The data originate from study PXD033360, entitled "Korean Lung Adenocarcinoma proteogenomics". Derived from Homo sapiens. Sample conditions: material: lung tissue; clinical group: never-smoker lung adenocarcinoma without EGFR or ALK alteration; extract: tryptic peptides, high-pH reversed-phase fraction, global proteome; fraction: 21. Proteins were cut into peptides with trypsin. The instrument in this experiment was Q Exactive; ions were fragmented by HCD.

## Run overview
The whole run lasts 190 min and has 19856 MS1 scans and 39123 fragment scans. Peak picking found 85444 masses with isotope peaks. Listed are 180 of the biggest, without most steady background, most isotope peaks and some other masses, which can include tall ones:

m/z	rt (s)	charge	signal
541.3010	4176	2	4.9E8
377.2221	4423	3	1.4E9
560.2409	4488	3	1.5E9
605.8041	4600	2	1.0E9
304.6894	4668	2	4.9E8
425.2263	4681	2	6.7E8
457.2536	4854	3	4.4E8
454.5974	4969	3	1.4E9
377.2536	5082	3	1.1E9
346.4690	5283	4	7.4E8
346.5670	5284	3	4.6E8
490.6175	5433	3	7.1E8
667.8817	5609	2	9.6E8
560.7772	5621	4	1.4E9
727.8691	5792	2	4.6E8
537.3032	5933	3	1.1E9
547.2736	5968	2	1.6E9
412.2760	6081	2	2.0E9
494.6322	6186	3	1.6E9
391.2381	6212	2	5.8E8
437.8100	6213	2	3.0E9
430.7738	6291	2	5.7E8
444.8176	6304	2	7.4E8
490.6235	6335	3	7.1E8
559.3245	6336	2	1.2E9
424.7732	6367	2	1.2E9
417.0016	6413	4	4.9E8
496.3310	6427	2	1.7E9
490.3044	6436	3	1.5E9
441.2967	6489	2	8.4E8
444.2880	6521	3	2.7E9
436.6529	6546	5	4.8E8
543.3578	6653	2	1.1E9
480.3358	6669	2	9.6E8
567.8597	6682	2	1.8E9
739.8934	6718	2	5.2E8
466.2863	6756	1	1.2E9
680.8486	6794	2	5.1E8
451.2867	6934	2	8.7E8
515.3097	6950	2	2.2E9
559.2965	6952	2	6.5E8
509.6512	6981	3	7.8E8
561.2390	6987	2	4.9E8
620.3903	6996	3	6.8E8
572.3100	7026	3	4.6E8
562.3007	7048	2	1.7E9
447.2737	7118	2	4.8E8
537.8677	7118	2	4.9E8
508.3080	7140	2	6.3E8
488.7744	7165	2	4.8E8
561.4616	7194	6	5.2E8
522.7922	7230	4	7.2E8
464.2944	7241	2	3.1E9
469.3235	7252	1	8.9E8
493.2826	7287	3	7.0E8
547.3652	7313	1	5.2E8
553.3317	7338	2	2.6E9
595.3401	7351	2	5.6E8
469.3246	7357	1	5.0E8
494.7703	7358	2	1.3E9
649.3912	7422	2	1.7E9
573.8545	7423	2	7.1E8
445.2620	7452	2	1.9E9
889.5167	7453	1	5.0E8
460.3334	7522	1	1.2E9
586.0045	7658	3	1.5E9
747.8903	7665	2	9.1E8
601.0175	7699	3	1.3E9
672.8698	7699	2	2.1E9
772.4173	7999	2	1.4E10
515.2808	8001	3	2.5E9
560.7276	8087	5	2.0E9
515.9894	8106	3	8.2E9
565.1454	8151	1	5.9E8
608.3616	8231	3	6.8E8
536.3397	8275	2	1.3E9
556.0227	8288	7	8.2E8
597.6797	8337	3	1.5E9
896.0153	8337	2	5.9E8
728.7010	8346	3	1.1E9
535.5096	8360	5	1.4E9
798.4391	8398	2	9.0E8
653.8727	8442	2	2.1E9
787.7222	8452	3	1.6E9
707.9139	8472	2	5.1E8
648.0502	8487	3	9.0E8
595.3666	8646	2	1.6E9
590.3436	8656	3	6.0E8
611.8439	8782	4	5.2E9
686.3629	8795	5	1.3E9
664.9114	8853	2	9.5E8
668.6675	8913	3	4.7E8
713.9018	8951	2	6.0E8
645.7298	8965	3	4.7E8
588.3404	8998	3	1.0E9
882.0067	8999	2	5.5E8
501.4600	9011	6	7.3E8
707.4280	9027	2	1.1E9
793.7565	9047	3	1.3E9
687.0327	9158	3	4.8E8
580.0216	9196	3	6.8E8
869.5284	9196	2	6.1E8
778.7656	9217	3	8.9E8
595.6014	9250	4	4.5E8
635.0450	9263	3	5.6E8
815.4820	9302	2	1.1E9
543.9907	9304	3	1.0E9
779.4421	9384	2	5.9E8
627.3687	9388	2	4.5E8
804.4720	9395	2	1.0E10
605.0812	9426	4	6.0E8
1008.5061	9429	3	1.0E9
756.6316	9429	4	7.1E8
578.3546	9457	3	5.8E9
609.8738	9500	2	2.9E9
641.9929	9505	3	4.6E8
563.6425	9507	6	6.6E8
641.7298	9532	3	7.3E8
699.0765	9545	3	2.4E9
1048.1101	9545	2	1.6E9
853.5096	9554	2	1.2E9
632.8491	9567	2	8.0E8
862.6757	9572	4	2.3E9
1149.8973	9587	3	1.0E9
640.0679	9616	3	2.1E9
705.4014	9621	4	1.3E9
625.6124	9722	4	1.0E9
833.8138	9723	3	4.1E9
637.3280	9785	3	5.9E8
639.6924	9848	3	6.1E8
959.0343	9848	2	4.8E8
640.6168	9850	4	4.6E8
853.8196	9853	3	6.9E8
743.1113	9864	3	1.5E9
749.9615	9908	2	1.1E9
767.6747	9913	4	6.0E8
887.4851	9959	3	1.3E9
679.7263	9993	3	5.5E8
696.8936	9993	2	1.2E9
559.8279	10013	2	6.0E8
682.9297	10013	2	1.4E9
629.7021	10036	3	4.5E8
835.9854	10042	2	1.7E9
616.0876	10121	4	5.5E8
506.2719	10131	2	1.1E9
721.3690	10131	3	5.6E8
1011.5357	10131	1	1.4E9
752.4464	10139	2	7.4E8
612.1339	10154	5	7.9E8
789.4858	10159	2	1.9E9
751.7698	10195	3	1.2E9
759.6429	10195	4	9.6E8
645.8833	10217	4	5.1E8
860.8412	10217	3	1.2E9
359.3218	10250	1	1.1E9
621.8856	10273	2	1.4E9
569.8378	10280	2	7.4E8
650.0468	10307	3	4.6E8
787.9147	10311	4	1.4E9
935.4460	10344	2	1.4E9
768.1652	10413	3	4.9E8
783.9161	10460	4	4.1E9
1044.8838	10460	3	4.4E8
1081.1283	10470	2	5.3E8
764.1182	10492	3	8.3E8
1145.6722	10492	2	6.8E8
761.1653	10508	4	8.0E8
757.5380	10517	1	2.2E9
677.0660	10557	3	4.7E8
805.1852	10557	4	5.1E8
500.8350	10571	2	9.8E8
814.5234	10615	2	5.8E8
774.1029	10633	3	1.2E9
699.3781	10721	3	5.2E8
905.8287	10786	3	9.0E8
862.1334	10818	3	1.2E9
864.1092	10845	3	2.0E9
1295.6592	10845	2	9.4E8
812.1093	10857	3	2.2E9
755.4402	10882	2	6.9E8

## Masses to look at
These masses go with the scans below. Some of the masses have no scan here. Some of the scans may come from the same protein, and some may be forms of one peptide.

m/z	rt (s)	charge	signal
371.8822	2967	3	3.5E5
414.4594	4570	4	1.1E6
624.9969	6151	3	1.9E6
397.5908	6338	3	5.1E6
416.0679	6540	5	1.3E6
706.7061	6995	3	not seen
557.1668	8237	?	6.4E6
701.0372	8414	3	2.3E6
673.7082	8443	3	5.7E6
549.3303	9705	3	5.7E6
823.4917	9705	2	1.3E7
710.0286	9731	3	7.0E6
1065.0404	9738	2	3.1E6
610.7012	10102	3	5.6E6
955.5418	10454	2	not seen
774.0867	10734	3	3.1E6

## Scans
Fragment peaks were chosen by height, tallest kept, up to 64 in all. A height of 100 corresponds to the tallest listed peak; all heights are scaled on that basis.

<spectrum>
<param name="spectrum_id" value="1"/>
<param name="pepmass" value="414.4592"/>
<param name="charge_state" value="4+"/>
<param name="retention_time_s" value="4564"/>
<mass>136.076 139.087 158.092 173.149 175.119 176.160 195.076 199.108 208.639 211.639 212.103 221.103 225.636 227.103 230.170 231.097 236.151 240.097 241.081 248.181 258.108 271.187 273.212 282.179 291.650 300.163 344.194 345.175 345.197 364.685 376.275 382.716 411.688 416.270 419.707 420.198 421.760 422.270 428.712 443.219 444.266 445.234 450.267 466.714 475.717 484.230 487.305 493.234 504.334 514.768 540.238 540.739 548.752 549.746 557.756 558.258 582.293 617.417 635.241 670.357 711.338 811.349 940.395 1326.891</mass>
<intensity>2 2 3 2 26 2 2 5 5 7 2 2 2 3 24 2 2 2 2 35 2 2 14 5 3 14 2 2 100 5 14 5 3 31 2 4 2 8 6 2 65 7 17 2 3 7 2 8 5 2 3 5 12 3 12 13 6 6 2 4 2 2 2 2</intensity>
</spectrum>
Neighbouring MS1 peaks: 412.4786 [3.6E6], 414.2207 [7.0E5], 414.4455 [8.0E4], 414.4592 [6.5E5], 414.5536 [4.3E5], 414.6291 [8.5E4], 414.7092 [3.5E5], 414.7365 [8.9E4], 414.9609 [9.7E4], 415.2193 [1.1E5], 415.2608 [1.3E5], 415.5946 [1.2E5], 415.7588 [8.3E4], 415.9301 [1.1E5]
Peak labels: 175.119 is y1 +R, 300.163 is y4(2+) +HMR, 364.685 is y5(2+) +E, 428.712 is y6(2+) +Q, 493.234 is y7(2+) +E, 557.756 is y8(2+) +E, 345.197 is b1 +(tmt)-D, 444.266 is b2 +V, 670.357 is b4 +PE, 158.092 is y1-17, 445.234 is y3-17, 582.293 is y4-17, 291.650 is y4-17(2+), 711.338 is y5-17, 419.707 is y6-18(2+), 420.198 is y6-17(2+), 484.230 is y7-18(2+), 548.752 is y8-18(2+), 416.270 is a2, 199.108 is int(PE-28), 227.103 is int(PE), 240.097 is int(EQ-18), 258.108 is int(EQ), 230.170 is whole tag, 558.258 is y8(2+) M+1
Likeliest peptide: (tmt)-DVPEEQEHMRR
Assignment confidence: 0.99

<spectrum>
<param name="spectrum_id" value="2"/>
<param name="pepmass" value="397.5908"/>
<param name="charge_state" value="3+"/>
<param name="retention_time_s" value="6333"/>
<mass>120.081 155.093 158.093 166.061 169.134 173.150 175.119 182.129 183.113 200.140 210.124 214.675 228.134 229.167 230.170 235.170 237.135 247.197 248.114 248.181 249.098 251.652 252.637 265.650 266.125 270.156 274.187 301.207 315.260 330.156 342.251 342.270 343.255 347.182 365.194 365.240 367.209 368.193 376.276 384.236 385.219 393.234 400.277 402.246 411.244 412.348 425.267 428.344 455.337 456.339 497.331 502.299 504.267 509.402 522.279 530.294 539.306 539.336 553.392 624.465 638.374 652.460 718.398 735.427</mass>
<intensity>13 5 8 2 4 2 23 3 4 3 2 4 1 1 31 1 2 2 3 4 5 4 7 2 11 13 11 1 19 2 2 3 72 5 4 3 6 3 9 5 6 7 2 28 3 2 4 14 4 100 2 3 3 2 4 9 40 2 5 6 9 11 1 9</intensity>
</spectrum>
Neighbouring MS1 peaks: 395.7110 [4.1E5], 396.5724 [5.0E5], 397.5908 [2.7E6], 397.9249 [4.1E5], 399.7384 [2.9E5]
Peak labels: 175.119 is y1 +R, 274.187 is y2 +V, 402.246 is y3 +Q, 539.306 is y4 +H, 270.156 is y4(2+), 638.374 is y5 +V, 735.427 is y6 +P, 343.255 is b1 +(tmt)-L, 456.339 is b2 +I, 553.392 is b3 +P, 652.460 is b4 +V, 158.093 is y1-17, 384.236 is y3-18, 385.219 is y3-17, 522.279 is y4-17, 718.398 is y6-17, 315.260 is a1, 428.344 is a2, 624.465 is a4, 200.140 is int(QV-28), 228.134 is int(QV), 237.135 is int(VH), 266.125 is int(HQ), 365.194 is int(VHQ), 230.170 is whole tag
Likeliest peptide: (tmt)-LIPVHQVR
Assignment confidence: 0.99

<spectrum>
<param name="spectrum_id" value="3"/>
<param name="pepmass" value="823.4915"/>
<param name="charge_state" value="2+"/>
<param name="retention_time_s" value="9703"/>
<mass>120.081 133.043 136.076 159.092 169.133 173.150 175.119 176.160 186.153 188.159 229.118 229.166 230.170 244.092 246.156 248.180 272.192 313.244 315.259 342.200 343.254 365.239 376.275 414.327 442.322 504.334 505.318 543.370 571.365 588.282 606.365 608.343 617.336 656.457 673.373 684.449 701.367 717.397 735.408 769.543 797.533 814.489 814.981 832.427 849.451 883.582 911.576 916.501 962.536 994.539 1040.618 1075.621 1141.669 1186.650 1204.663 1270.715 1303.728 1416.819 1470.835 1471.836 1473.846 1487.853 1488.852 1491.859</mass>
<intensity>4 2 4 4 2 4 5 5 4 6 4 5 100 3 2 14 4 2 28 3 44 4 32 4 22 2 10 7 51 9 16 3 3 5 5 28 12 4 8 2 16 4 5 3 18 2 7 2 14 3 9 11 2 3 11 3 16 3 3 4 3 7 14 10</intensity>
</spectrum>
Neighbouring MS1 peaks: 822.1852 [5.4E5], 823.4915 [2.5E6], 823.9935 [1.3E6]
Peak labels: 376.275 is y1 +K(tmt), 505.318 is y2 +E, 606.365 is y3 +T, 735.408 is y4 +E, 849.451 is y5 +N, 962.536 is y6 +L, 1075.621 is y7 +L, 1204.663 is y8 +E, 1303.728 is y9 +V, 343.254 is b1 +(tmt)-I, 442.322 is b2 +V, 571.365 is b3 +E, 684.449 is b4 +L, 797.533 is b5 +L, 911.576 is b6 +N, 1040.618 is b7 +E, 1141.669 is b8 +T, 1270.715 is b9 +E, 717.397 is y4-18, 832.427 is y5-17, 1186.650 is y8-18, 315.259 is a1, 414.327 is a2, 543.370 is a3, 656.457 is a4, 769.543 is a5, 883.582 is a6, 814.489 is precursor-18(2+), 814.981 is precursor-17(2+), 229.118 is int(VE), 244.092 is int(NE), 342.200 is int(VEL), 230.170 is whole tag
Likeliest peptide: (tmt)-IVELLNETEK(tmt)
Assignment confidence: 0.99

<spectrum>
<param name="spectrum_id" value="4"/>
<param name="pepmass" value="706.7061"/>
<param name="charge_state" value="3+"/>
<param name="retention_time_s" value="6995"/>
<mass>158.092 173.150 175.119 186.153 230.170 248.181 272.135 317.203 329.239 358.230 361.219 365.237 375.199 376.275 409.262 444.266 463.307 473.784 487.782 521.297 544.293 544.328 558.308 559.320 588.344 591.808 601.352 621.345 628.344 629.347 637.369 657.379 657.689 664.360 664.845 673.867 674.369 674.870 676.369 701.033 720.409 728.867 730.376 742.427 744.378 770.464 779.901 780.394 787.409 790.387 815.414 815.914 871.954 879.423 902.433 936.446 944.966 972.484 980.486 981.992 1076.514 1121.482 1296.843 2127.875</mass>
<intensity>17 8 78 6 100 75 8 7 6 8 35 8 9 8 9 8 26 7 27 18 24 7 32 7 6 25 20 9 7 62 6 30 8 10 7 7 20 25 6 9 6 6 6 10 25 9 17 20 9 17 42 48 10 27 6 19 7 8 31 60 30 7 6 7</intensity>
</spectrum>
Peak labels: 175.119 is y1 +R, 375.199 is y3 +AE, 559.320 is y5 +AI, 790.387 is y7 +C(cam)A, 1076.514 is y10 +SAQ, 787.409 is y14(2+), 358.230 is b1 +(tmt)-Q, 544.293 is b3 +GE, 657.379 is b4 +L, 770.464 is b5 +I, 521.297 is b7(2+) +RD, 664.360 is b10(2+) +SAQ, 744.378 is b11(2+) +C(cam), 779.901 is b12(2+) +A, 815.414 is b13(2+) +A, 871.954 is b14(2+) +I, 158.092 is y1-17, 230.170 is whole tag, 815.914 is b13(2+) M+1
Likeliest peptide: (tmt)-QGELIRDSAQC(cam)AAIAER isolated at M+1
Assignment confidence: 0.99

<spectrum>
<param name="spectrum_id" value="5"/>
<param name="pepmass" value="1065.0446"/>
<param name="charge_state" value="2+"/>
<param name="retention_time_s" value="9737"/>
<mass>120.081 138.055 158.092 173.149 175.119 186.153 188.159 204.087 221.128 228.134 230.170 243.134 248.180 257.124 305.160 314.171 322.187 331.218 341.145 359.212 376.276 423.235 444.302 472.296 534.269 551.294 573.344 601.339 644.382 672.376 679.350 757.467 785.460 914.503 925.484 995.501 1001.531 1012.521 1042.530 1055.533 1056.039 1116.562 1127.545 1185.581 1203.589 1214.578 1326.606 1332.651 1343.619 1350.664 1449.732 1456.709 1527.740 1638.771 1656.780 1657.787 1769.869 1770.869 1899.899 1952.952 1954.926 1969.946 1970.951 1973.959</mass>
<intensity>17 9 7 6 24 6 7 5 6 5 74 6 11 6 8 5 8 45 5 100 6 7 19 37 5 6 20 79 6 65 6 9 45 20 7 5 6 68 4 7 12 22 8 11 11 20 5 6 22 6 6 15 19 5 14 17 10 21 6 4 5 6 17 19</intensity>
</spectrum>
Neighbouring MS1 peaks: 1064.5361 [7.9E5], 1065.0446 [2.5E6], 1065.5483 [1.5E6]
Peak labels: 175.119 is y1 +R, 322.187 is y2 +F, 423.235 is y3 +T, 551.294 is y4 +Q, 679.350 is y5 +Q, 925.484 is y7 +FV, 1012.521 is y8 +S, 1127.545 is y9 +D, 1214.578 is y10 +S, 1343.619 is y11 +E, 1456.709 is y12 +I, 1527.740 is y13 +A, 1656.780 is y14 +E, 1769.869 is y15 +I, 359.212 is b1 +(tmt)-E, 472.296 is b2 +I, 601.339 is b3 +E, 672.376 is b4 +A, 785.460 is b5 +I, 914.503 is b6 +E, 1001.531 is b7 +S, 1116.562 is b8 +D, 1203.589 is b9 +S, 1350.664 is b10 +F, 1449.732 is b11 +V, 158.092 is y1-17, 305.160 is y2-17, 534.269 is y4-17, 995.501 is y8-17, 1326.606 is y11-17, 1638.771 is y14-18, 1185.581 is b9-18, 1332.651 is b10-18, 331.218 is a1, 444.302 is a2, 573.344 is a3, 644.382 is a4, 757.467 is a5, 1055.533 is precursor-18(2+), 228.134 is int(VQ), 243.134 is int(IE), 257.124 is int(QQ), 314.171 is int(IEA), 120.081 is Imm-F, 230.170 is whole tag, 1056.039 is precursor-18(2+) M+1, 1657.787 is y14 M+1, 1770.869 is y15 M+1
Likeliest peptide: (tmt)-EIEAIESDSFVQQTFR isolated at M+1
Assignment confidence: 0.99

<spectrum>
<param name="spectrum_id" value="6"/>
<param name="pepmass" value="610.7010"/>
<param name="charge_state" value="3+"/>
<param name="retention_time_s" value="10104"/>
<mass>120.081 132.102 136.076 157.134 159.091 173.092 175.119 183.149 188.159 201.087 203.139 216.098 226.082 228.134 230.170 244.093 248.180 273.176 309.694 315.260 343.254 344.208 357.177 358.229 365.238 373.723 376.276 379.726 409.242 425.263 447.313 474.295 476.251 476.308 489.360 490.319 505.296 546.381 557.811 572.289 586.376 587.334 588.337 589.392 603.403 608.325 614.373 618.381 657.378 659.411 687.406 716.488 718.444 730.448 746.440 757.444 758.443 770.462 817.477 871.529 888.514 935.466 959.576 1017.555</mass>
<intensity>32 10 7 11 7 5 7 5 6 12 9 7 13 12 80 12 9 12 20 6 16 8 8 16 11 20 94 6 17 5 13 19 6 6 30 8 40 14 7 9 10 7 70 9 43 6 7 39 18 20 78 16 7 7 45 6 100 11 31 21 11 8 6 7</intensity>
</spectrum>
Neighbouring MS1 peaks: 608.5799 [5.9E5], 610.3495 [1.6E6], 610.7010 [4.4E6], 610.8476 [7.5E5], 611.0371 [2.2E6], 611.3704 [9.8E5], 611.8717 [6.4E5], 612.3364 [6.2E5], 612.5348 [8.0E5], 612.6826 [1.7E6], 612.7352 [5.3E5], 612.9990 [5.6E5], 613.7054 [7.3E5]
Peak labels: 376.276 is y1 +K(tmt), 489.360 is y2 +I, 603.403 is y3 +N, 716.488 is y4 +L, 959.576 is y6 +NE, 343.254 is b1 +(tmt)-L, 474.295 is b2 +M, 588.337 is b3 +N, 687.406 is b4 +V, 758.443 is b5 +A, 871.529 is b6 +I, 586.376 is y3-17, 315.260 is a1, 659.411 is a4, 730.448 is a5, 216.098 is int(NE-28), 226.082 is int(NE-18), 228.134 is int(IN), 244.093 is int(NE), 357.177 is int(INE), 230.170 is whole tag
Likeliest peptide: (tmt)-LMNVAINELNIK(tmt)
Assignment confidence: 0.99

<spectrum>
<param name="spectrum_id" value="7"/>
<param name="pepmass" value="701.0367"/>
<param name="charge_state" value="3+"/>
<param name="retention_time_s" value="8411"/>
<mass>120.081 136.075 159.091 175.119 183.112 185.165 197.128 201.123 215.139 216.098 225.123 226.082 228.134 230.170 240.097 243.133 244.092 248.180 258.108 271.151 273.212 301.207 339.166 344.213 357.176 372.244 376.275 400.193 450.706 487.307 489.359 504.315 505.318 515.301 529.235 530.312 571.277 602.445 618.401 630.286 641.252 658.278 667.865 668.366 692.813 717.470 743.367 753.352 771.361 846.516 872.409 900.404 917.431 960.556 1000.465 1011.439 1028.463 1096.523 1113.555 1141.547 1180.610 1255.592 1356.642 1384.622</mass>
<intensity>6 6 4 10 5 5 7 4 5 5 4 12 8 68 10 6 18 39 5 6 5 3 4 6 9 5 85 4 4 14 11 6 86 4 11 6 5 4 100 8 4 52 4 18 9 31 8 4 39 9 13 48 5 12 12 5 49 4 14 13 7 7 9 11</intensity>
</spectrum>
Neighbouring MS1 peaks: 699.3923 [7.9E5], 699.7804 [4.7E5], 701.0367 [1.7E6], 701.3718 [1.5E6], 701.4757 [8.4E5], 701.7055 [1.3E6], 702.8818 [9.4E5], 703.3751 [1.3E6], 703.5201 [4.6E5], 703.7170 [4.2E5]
Peak labels: 376.275 is y1 +K(tmt), 505.318 is y2 +E, 618.401 is y3 +I, 717.470 is y4 +V, 846.516 is y5 +E, 960.556 is y6 +N, 271.151 is b2 +NR, 400.193 is b3 +E, 529.235 is b4 +E, 658.278 is b5 +E, 771.361 is b6 +I, 900.404 is b7 +E, 450.706 is b7(2+), 1028.463 is b8 +Q, 1141.547 is b9 +L, 571.277 is b9(2+), 1255.592 is b10 +N, 1384.622 is b11 +E, 692.813 is b11(2+), 487.307 is y2-18, 641.252 is b5-17, 753.352 is b6-18, 1011.439 is b8-17, 630.286 is a5, 743.367 is a6, 872.409 is a7, 1000.465 is a8, 1113.555 is a9, 1356.642 is a11, 215.139 is int(EI-28), 216.098 is int(NE-28), 225.123 is int(EI-18), 226.082 is int(NE-18), 228.134 is int(LN), 240.097 is int(EQ-18), 243.133 is int(EI), 244.092 is int(NE), 258.108 is int(EQ), 339.166 is int(LNE-18), 357.176 is int(LNE), 230.170 is whole tag
Likeliest peptide: NREEEIEQLNEVIEK(tmt)
Assignment confidence: 0.99

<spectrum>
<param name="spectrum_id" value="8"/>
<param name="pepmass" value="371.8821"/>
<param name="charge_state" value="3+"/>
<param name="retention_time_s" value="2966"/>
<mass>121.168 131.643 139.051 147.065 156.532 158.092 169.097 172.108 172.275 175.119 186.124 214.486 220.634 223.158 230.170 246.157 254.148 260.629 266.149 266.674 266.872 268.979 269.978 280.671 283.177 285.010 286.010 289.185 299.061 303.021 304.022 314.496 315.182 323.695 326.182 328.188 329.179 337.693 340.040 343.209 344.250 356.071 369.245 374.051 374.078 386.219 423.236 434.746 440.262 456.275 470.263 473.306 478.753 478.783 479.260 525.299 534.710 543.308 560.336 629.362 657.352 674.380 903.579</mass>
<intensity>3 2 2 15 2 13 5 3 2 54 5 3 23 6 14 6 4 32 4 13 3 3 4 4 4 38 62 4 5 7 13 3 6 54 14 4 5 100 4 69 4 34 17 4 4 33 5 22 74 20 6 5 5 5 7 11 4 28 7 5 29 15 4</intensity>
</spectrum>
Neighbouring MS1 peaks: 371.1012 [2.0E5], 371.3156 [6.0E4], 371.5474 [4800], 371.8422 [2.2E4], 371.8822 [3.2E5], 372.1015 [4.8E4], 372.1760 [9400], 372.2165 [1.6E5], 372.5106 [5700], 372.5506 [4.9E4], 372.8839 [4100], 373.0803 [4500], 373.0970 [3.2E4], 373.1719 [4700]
Peak labels: 175.119 is y1 +R, 246.157 is y2 +A, 343.209 is y3 +P, 172.108 is y3(2+), 440.262 is y4 +P, 220.634 is y4(2+), 473.306 is b2 +(tmt)-RS, 560.336 is b3 +S, 280.671 is b3(2+), 674.380 is b4 +N, 337.693 is b4(2+), 386.219 is b5(2+) +P, 434.746 is b6(2+) +P, 470.263 is b7(2+) +A, 158.092 is y1-17, 326.182 is y3-17, 423.236 is y4-17, 456.275 is b2-17, 543.308 is b3-17, 657.352 is b4-17, 329.179 is b4-17(2+), 169.097 is int(PA), 266.149 is int(PPA), 230.170 is whole tag
Likeliest peptide: (tmt)-RSSNPPAR
Assignment confidence: 0.99

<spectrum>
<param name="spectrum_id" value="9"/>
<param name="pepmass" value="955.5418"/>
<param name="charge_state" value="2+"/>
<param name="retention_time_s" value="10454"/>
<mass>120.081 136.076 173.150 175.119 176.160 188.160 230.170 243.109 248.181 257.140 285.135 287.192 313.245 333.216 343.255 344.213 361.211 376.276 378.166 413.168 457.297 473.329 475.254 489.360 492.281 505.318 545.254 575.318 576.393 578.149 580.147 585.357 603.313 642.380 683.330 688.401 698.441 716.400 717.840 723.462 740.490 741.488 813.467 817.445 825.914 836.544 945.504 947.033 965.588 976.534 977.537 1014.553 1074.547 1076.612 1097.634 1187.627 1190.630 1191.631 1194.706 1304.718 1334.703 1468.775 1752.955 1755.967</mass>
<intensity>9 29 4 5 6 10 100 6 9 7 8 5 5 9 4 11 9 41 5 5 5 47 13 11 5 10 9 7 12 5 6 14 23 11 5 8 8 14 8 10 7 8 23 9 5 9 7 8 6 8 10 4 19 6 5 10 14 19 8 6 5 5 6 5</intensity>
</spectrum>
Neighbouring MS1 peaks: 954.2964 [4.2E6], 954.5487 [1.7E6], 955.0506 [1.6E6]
Peak labels: 376.276 is y1 +K(tmt), 489.360 is y2 +L, 576.393 is y3 +S, 723.462 is y4 +F, 836.544 is y5 +L, 965.588 is y6 +E, 1194.706 is y8 +TQ, 361.211 is b1 +(tmt)-M, 475.254 is b2 +N, 603.313 is b3 +Q, 716.400 is b4 +L, 817.445 is b5 +T, 945.504 is b6 +Q, 1074.547 is b7 +E, 1187.627 is b8 +L, 1334.703 is b9 +F, 1076.612 is y7-17, 333.216 is a1, 575.318 is a3, 688.401 is a4, 947.033 is precursor-17(2+), 120.081 is Imm-F, 230.170 is whole tag
Likeliest peptide: (tmt)-MNQLTQELFSLK(tmt)
Assignment confidence: 0.99

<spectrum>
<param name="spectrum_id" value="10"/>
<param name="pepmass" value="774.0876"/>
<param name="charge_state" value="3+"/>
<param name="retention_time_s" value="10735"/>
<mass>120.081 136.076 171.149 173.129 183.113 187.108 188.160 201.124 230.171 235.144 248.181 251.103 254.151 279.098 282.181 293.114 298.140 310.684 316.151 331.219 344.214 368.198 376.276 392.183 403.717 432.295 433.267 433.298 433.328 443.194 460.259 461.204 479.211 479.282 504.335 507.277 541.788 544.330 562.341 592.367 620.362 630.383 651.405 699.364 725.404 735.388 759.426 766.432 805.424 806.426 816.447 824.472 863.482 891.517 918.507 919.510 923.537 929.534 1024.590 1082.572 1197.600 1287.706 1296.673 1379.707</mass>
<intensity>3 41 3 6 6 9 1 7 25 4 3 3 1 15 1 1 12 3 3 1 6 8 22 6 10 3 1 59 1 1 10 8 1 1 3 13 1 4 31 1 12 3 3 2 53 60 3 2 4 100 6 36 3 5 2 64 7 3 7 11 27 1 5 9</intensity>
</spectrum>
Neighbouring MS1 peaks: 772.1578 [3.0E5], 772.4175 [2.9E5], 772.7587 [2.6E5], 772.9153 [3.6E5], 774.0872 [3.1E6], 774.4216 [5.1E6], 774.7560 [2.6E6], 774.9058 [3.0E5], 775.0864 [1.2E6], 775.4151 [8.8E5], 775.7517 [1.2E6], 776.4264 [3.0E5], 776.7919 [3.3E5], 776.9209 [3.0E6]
Peak labels: 376.276 is y1 +K(tmt), 433.298 is y2 +G, 562.341 is y3 +E, 725.404 is y4 +Y, 824.472 is y5 +V, 923.537 is y6 +V, 1024.590 is y7 +T, 344.214 is b1 +(tmt)-N, 507.277 is b2 +Y, 620.362 is b3 +L, 735.388 is b4 +D, 806.426 is b5 +A, 919.510 is b6 +I, 1082.572 is b7 +Y, 1197.600 is b8 +D, 1296.673 is b9 +V, 544.330 is y3-18, 1379.707 is b10-18, 479.282 is a2, 592.367 is a3, 891.517 is a6, 173.129 is int(VT-28), 183.113 is int(VT-18), 201.124 is int(VT), 251.103 is int(YD-28), 279.098 is int(YD), 293.114 is int(YE), 298.140 is int(DVT-18), 316.151 is int(DVT), 392.183 is int(YLD), 479.211 is int(YDVT), 136.076 is Imm-Y, 230.171 is whole tag
Likeliest peptide: (tmt)-NYLDAIYDVTVVYEGK(tmt)
Assignment confidence: 0.99

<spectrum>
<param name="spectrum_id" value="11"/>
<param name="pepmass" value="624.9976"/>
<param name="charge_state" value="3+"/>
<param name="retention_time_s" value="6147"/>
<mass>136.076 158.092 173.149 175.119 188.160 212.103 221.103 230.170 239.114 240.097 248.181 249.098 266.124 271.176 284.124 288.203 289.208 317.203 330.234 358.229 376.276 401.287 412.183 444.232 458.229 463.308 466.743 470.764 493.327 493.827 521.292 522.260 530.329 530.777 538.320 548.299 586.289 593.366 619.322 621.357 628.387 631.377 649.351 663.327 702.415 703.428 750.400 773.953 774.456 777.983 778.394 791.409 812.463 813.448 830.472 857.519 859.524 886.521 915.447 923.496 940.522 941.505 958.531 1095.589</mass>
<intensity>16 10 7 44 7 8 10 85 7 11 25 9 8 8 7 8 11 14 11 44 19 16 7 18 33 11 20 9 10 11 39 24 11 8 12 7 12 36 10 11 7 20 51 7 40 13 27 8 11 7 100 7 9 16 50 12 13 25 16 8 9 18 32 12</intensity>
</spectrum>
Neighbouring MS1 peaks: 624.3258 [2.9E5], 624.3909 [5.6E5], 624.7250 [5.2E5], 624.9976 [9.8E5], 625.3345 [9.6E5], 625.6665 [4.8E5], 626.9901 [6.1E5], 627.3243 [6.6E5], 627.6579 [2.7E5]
Peak labels: 175.119 is y1 +R, 288.203 is y2 +L, 401.287 is y3 +L, 530.329 is y4 +E, 631.377 is y5 +T, 702.415 is y6 +A, 830.472 is y7 +Q, 958.531 is y8 +Q, 1095.589 is y9 +H, 548.299 is y9(2+), 358.229 is b1 +(tmt)-Q, 521.292 is b2 +Y, 649.351 is b3 +Q, 778.394 is b4 +E, 915.447 is b5 +H, 458.229 is b5(2+), 522.260 is b6(2+) +Q, 586.289 is b7(2+) +Q, 158.092 is y1-17, 271.176 is y2-17, 812.463 is y7-18, 813.448 is y7-17, 940.522 is y8-18, 941.505 is y8-17, 470.764 is y8-18(2+), 663.327 is b9-18(2+), 330.234 is a1, 621.357 is a3, 750.400 is a4, 619.322 is precursor-17(3+), 266.124 is int(HQ), 136.076 is Imm-Y, 230.170 is whole tag
Likeliest peptide: (tmt)-QYQEHQQATELLR
Assignment confidence: 0.99

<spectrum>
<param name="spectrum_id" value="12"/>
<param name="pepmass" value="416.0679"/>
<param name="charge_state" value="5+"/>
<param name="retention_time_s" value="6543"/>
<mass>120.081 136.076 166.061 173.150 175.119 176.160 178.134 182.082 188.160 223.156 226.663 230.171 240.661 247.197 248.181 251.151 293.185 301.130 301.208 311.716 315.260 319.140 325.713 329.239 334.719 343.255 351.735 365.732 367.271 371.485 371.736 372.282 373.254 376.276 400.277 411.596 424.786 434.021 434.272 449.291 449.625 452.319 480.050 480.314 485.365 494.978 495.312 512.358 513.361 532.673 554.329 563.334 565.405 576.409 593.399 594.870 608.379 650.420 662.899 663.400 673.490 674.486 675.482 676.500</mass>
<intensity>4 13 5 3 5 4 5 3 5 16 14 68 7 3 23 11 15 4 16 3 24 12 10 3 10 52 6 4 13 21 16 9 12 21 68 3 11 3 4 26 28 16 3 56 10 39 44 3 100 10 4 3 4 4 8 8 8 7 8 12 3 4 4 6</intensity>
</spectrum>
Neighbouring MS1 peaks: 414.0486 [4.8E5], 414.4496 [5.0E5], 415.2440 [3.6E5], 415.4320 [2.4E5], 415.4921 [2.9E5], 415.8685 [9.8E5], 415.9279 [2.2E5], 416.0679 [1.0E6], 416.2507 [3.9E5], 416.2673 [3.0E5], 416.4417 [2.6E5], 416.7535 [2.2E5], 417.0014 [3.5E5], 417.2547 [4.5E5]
Peak labels: 376.276 is y1 +K(tmt), 367.271 is y2(2+) +K(tmt), 424.786 is y3(2+) +D, 373.254 is y5(3+) +RI, 411.596 is y6(3+) +D, 449.291 is y7(3+) +I, 494.978 is y8(3+) +H, 532.673 is y9(3+) +I, 343.255 is b1 +(tmt)-I, 480.314 is b2 +H, 240.661 is b2(2+), 593.399 is b3 +I, 365.732 is b4(2+) +H, 608.379 is y6-17(2+), 315.260 is a1, 452.319 is a2, 565.405 is a3, 230.171 is whole tag, 449.625 is y7(3+) M+1, 495.312 is y8(3+) M+1
Likeliest peptide: (tmt)-IHIHIDRIDK(tmt)K(tmt) isolated at M+1
Assignment confidence: 0.99

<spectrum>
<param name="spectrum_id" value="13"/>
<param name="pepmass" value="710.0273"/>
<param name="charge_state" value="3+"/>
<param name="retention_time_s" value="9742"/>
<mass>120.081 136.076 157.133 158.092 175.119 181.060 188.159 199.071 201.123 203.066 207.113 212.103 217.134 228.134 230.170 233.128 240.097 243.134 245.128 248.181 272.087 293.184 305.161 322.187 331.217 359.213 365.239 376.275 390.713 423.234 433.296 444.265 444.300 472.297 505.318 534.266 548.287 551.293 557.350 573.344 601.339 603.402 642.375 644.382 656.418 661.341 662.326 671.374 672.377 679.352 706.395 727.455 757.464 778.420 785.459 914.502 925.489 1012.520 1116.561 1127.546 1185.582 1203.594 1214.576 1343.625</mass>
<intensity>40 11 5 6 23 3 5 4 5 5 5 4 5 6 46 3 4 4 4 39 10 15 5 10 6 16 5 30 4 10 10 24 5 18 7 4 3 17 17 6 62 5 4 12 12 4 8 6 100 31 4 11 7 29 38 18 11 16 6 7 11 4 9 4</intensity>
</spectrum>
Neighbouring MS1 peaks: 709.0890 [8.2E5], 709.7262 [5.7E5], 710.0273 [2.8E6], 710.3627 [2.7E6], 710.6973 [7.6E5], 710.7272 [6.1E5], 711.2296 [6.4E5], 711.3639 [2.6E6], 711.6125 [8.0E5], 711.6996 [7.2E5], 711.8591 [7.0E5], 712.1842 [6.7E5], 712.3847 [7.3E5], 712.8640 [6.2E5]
Peak labels: 175.119 is y1 +R, 322.187 is y2 +F, 423.234 is y3 +T, 551.293 is y4 +Q, 679.352 is y5 +Q, 778.420 is y6 +V, 925.489 is y7 +F, 1012.520 is y8 +S, 1127.546 is y9 +D, 1214.576 is y10 +S, 1343.625 is y11 +E, 359.213 is b1 +(tmt)-E, 472.297 is b2 +I, 601.339 is b3 +E, 672.377 is b4 +A, 785.459 is b5 +I, 914.502 is b6 +E, 1116.561 is b8 +SD, 1203.594 is b9 +S, 158.092 is y1-17, 305.161 is y2-17, 534.266 is y4-17, 661.341 is y5-18, 662.326 is y5-17, 1185.582 is b9-18, 331.217 is a1, 444.300 is a2, 573.344 is a3, 644.382 is a4, 757.464 is a5, 203.066 is int(SD), 228.134 is int(VQ), 243.134 is int(IE), 120.081 is Imm-F, 230.170 is whole tag
Likeliest peptide: (tmt)-EIEAIESDSFVQQTFR
Assignment confidence: 0.99

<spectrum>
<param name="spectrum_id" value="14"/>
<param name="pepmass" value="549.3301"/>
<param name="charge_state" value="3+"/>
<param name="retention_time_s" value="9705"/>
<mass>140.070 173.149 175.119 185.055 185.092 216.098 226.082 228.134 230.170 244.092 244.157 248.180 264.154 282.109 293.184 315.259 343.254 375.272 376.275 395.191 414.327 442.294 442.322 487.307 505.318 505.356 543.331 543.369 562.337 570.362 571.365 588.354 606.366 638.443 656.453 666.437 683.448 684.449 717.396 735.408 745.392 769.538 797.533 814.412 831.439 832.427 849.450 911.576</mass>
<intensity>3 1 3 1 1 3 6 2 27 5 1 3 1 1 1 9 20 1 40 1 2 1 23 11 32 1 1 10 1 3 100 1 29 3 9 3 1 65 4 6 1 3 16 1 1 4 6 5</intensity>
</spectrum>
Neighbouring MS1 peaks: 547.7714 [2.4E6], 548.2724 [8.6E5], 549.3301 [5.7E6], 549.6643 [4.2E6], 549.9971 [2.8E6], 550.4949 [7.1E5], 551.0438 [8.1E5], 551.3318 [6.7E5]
Same neutral mass as scan 3, at another charge and at about the same time. Recurring here: scan 3's b4, b5, b6, y1, y2, y3, y4 and y5.
Peak labels: 376.275 is y1 +K(tmt), 505.318 is y2 +E, 606.366 is y3 +T, 735.408 is y4 +E, 849.450 is y5 +N, 343.254 is b1 +(tmt)-I, 442.322 is b2 +V, 571.365 is b3 +E, 684.449 is b4 +L, 797.533 is b5 +L, 911.576 is b6 +N, 487.307 is y2-18, 244.157 is y2-18(2+), 588.354 is y3-18, 717.396 is y4-18, 831.439 is y5-18, 832.427 is y5-17, 666.437 is b4-18, 315.259 is a1, 414.327 is a2, 543.369 is a3, 656.453 is a4, 769.538 is a5, 543.331 is precursor-18(3+), 216.098 is int(NE-28), 226.082 is int(NE-18), 228.134 is int(LN), 244.092 is int(NE), 230.170 is whole tag
Likeliest peptide: (tmt)-IVELLNETEK(tmt)
Assignment confidence: 0.99

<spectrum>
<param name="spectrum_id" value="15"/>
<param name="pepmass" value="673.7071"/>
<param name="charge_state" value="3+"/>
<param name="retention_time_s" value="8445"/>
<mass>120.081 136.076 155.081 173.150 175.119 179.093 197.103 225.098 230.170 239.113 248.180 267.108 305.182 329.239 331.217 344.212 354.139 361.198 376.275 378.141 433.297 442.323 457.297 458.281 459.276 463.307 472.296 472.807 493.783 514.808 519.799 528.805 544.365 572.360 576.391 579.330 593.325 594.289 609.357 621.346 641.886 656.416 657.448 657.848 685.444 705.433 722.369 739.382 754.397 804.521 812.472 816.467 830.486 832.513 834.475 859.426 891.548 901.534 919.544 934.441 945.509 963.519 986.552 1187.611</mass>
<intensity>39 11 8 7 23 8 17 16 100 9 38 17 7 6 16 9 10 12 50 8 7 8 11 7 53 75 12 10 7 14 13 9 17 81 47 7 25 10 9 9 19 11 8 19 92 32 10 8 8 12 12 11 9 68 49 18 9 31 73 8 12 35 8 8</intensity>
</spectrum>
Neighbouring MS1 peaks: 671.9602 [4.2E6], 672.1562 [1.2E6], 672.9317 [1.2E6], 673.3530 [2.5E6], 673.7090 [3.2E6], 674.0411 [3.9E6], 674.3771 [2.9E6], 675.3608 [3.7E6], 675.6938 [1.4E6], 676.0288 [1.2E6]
Peak labels: 376.275 is y1 +K(tmt), 463.307 is y2 +S, 576.391 is y3 +L, 705.433 is y4 +E, 834.475 is y5 +E, 963.519 is y6 +E, 1187.611 is y8 +SH, 331.217 is b1 +(tmt)-T, 459.276 is b2 +Q, 572.360 is b3 +L, 685.444 is b4 +L, 832.513 is b5 +F, 919.544 is b6 +S, 528.805 is b7(2+) +H, 593.325 is b8(2+) +E, 657.848 is b9(2+) +E, 722.369 is b10(2+) +E, 344.212 is y4-18(2+), 816.467 is y5-18, 945.509 is y6-18, 901.534 is b6-18, 519.799 is b7-18(2+), 544.365 is a3, 657.448 is a4, 804.521 is a5, 891.548 is a6, 197.103 is int(SH-28), 225.098 is int(SH), 239.113 is int(HE-28), 267.108 is int(HE), 354.139 is int(SHE), 120.081 is Imm-F, 230.170 is whole tag
Likeliest peptide: (tmt)-TQLLFSHEEELSK(tmt)
Assignment confidence: 0.99

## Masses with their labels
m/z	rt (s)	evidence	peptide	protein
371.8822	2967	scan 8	(tmt)-RSSNPPAR	EIF4B
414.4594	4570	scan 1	(tmt)-DVPEEQEHMRR	AGPAT5
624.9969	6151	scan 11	(tmt)-QYQEHQQATELLR	AKAP9
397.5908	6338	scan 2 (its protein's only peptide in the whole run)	(tmt)-LIPVHQVR	UTP18 (rests on one peptide)
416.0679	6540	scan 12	(tmt)-IHIHIDRIDK(tmt)K(tmt) isolated at M+1	AGPAT5
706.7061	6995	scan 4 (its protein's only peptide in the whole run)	(tmt)-QGELIRDSAQC(cam)AAIAER isolated at M+1	NUDCD1 (rests on one peptide)
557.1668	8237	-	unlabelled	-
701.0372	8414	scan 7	NREEEIEQLNEVIEK(tmt)	AKAP9
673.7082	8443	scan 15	(tmt)-TQLLFSHEEELSK(tmt)	AKAP9
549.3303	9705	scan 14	(tmt)-IVELLNETEK(tmt)	AKAP9
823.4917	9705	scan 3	(tmt)-IVELLNETEK(tmt)	AKAP9
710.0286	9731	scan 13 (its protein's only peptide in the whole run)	(tmt)-EIEAIESDSFVQQTFR	RSRC1 (rests on one peptide)
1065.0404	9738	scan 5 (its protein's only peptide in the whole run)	(tmt)-EIEAIESDSFVQQTFR isolated at M+1	RSRC1 (rests on one peptide)
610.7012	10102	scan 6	(tmt)-LMNVAINELNIK(tmt)	AKAP9
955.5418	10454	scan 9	(tmt)-MNQLTQELFSLK(tmt)	AKAP9
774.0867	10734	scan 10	(tmt)-NYLDAIYDVTVVYEGK(tmt)	AGPAT5

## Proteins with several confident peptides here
- Scans 1, 10 and 12: 3 peptides of 1-acyl-sn-glycerol-3-phosphate acyltransferase epsilon (AGPAT5, Q9NUQ2). These scans cover residues 220-235 and 258-279 of its 364 residues.
- Scans 3, 6, 7, 9, 11, 14 and 15: 6 peptides of A-kinase anchor protein 9 (AKAP9, Q99996). These scans cover residues 490-501, 627-639, 1597-1609, 2344-2358, 2423-2434 and 3359-3368 of its 3907 residues.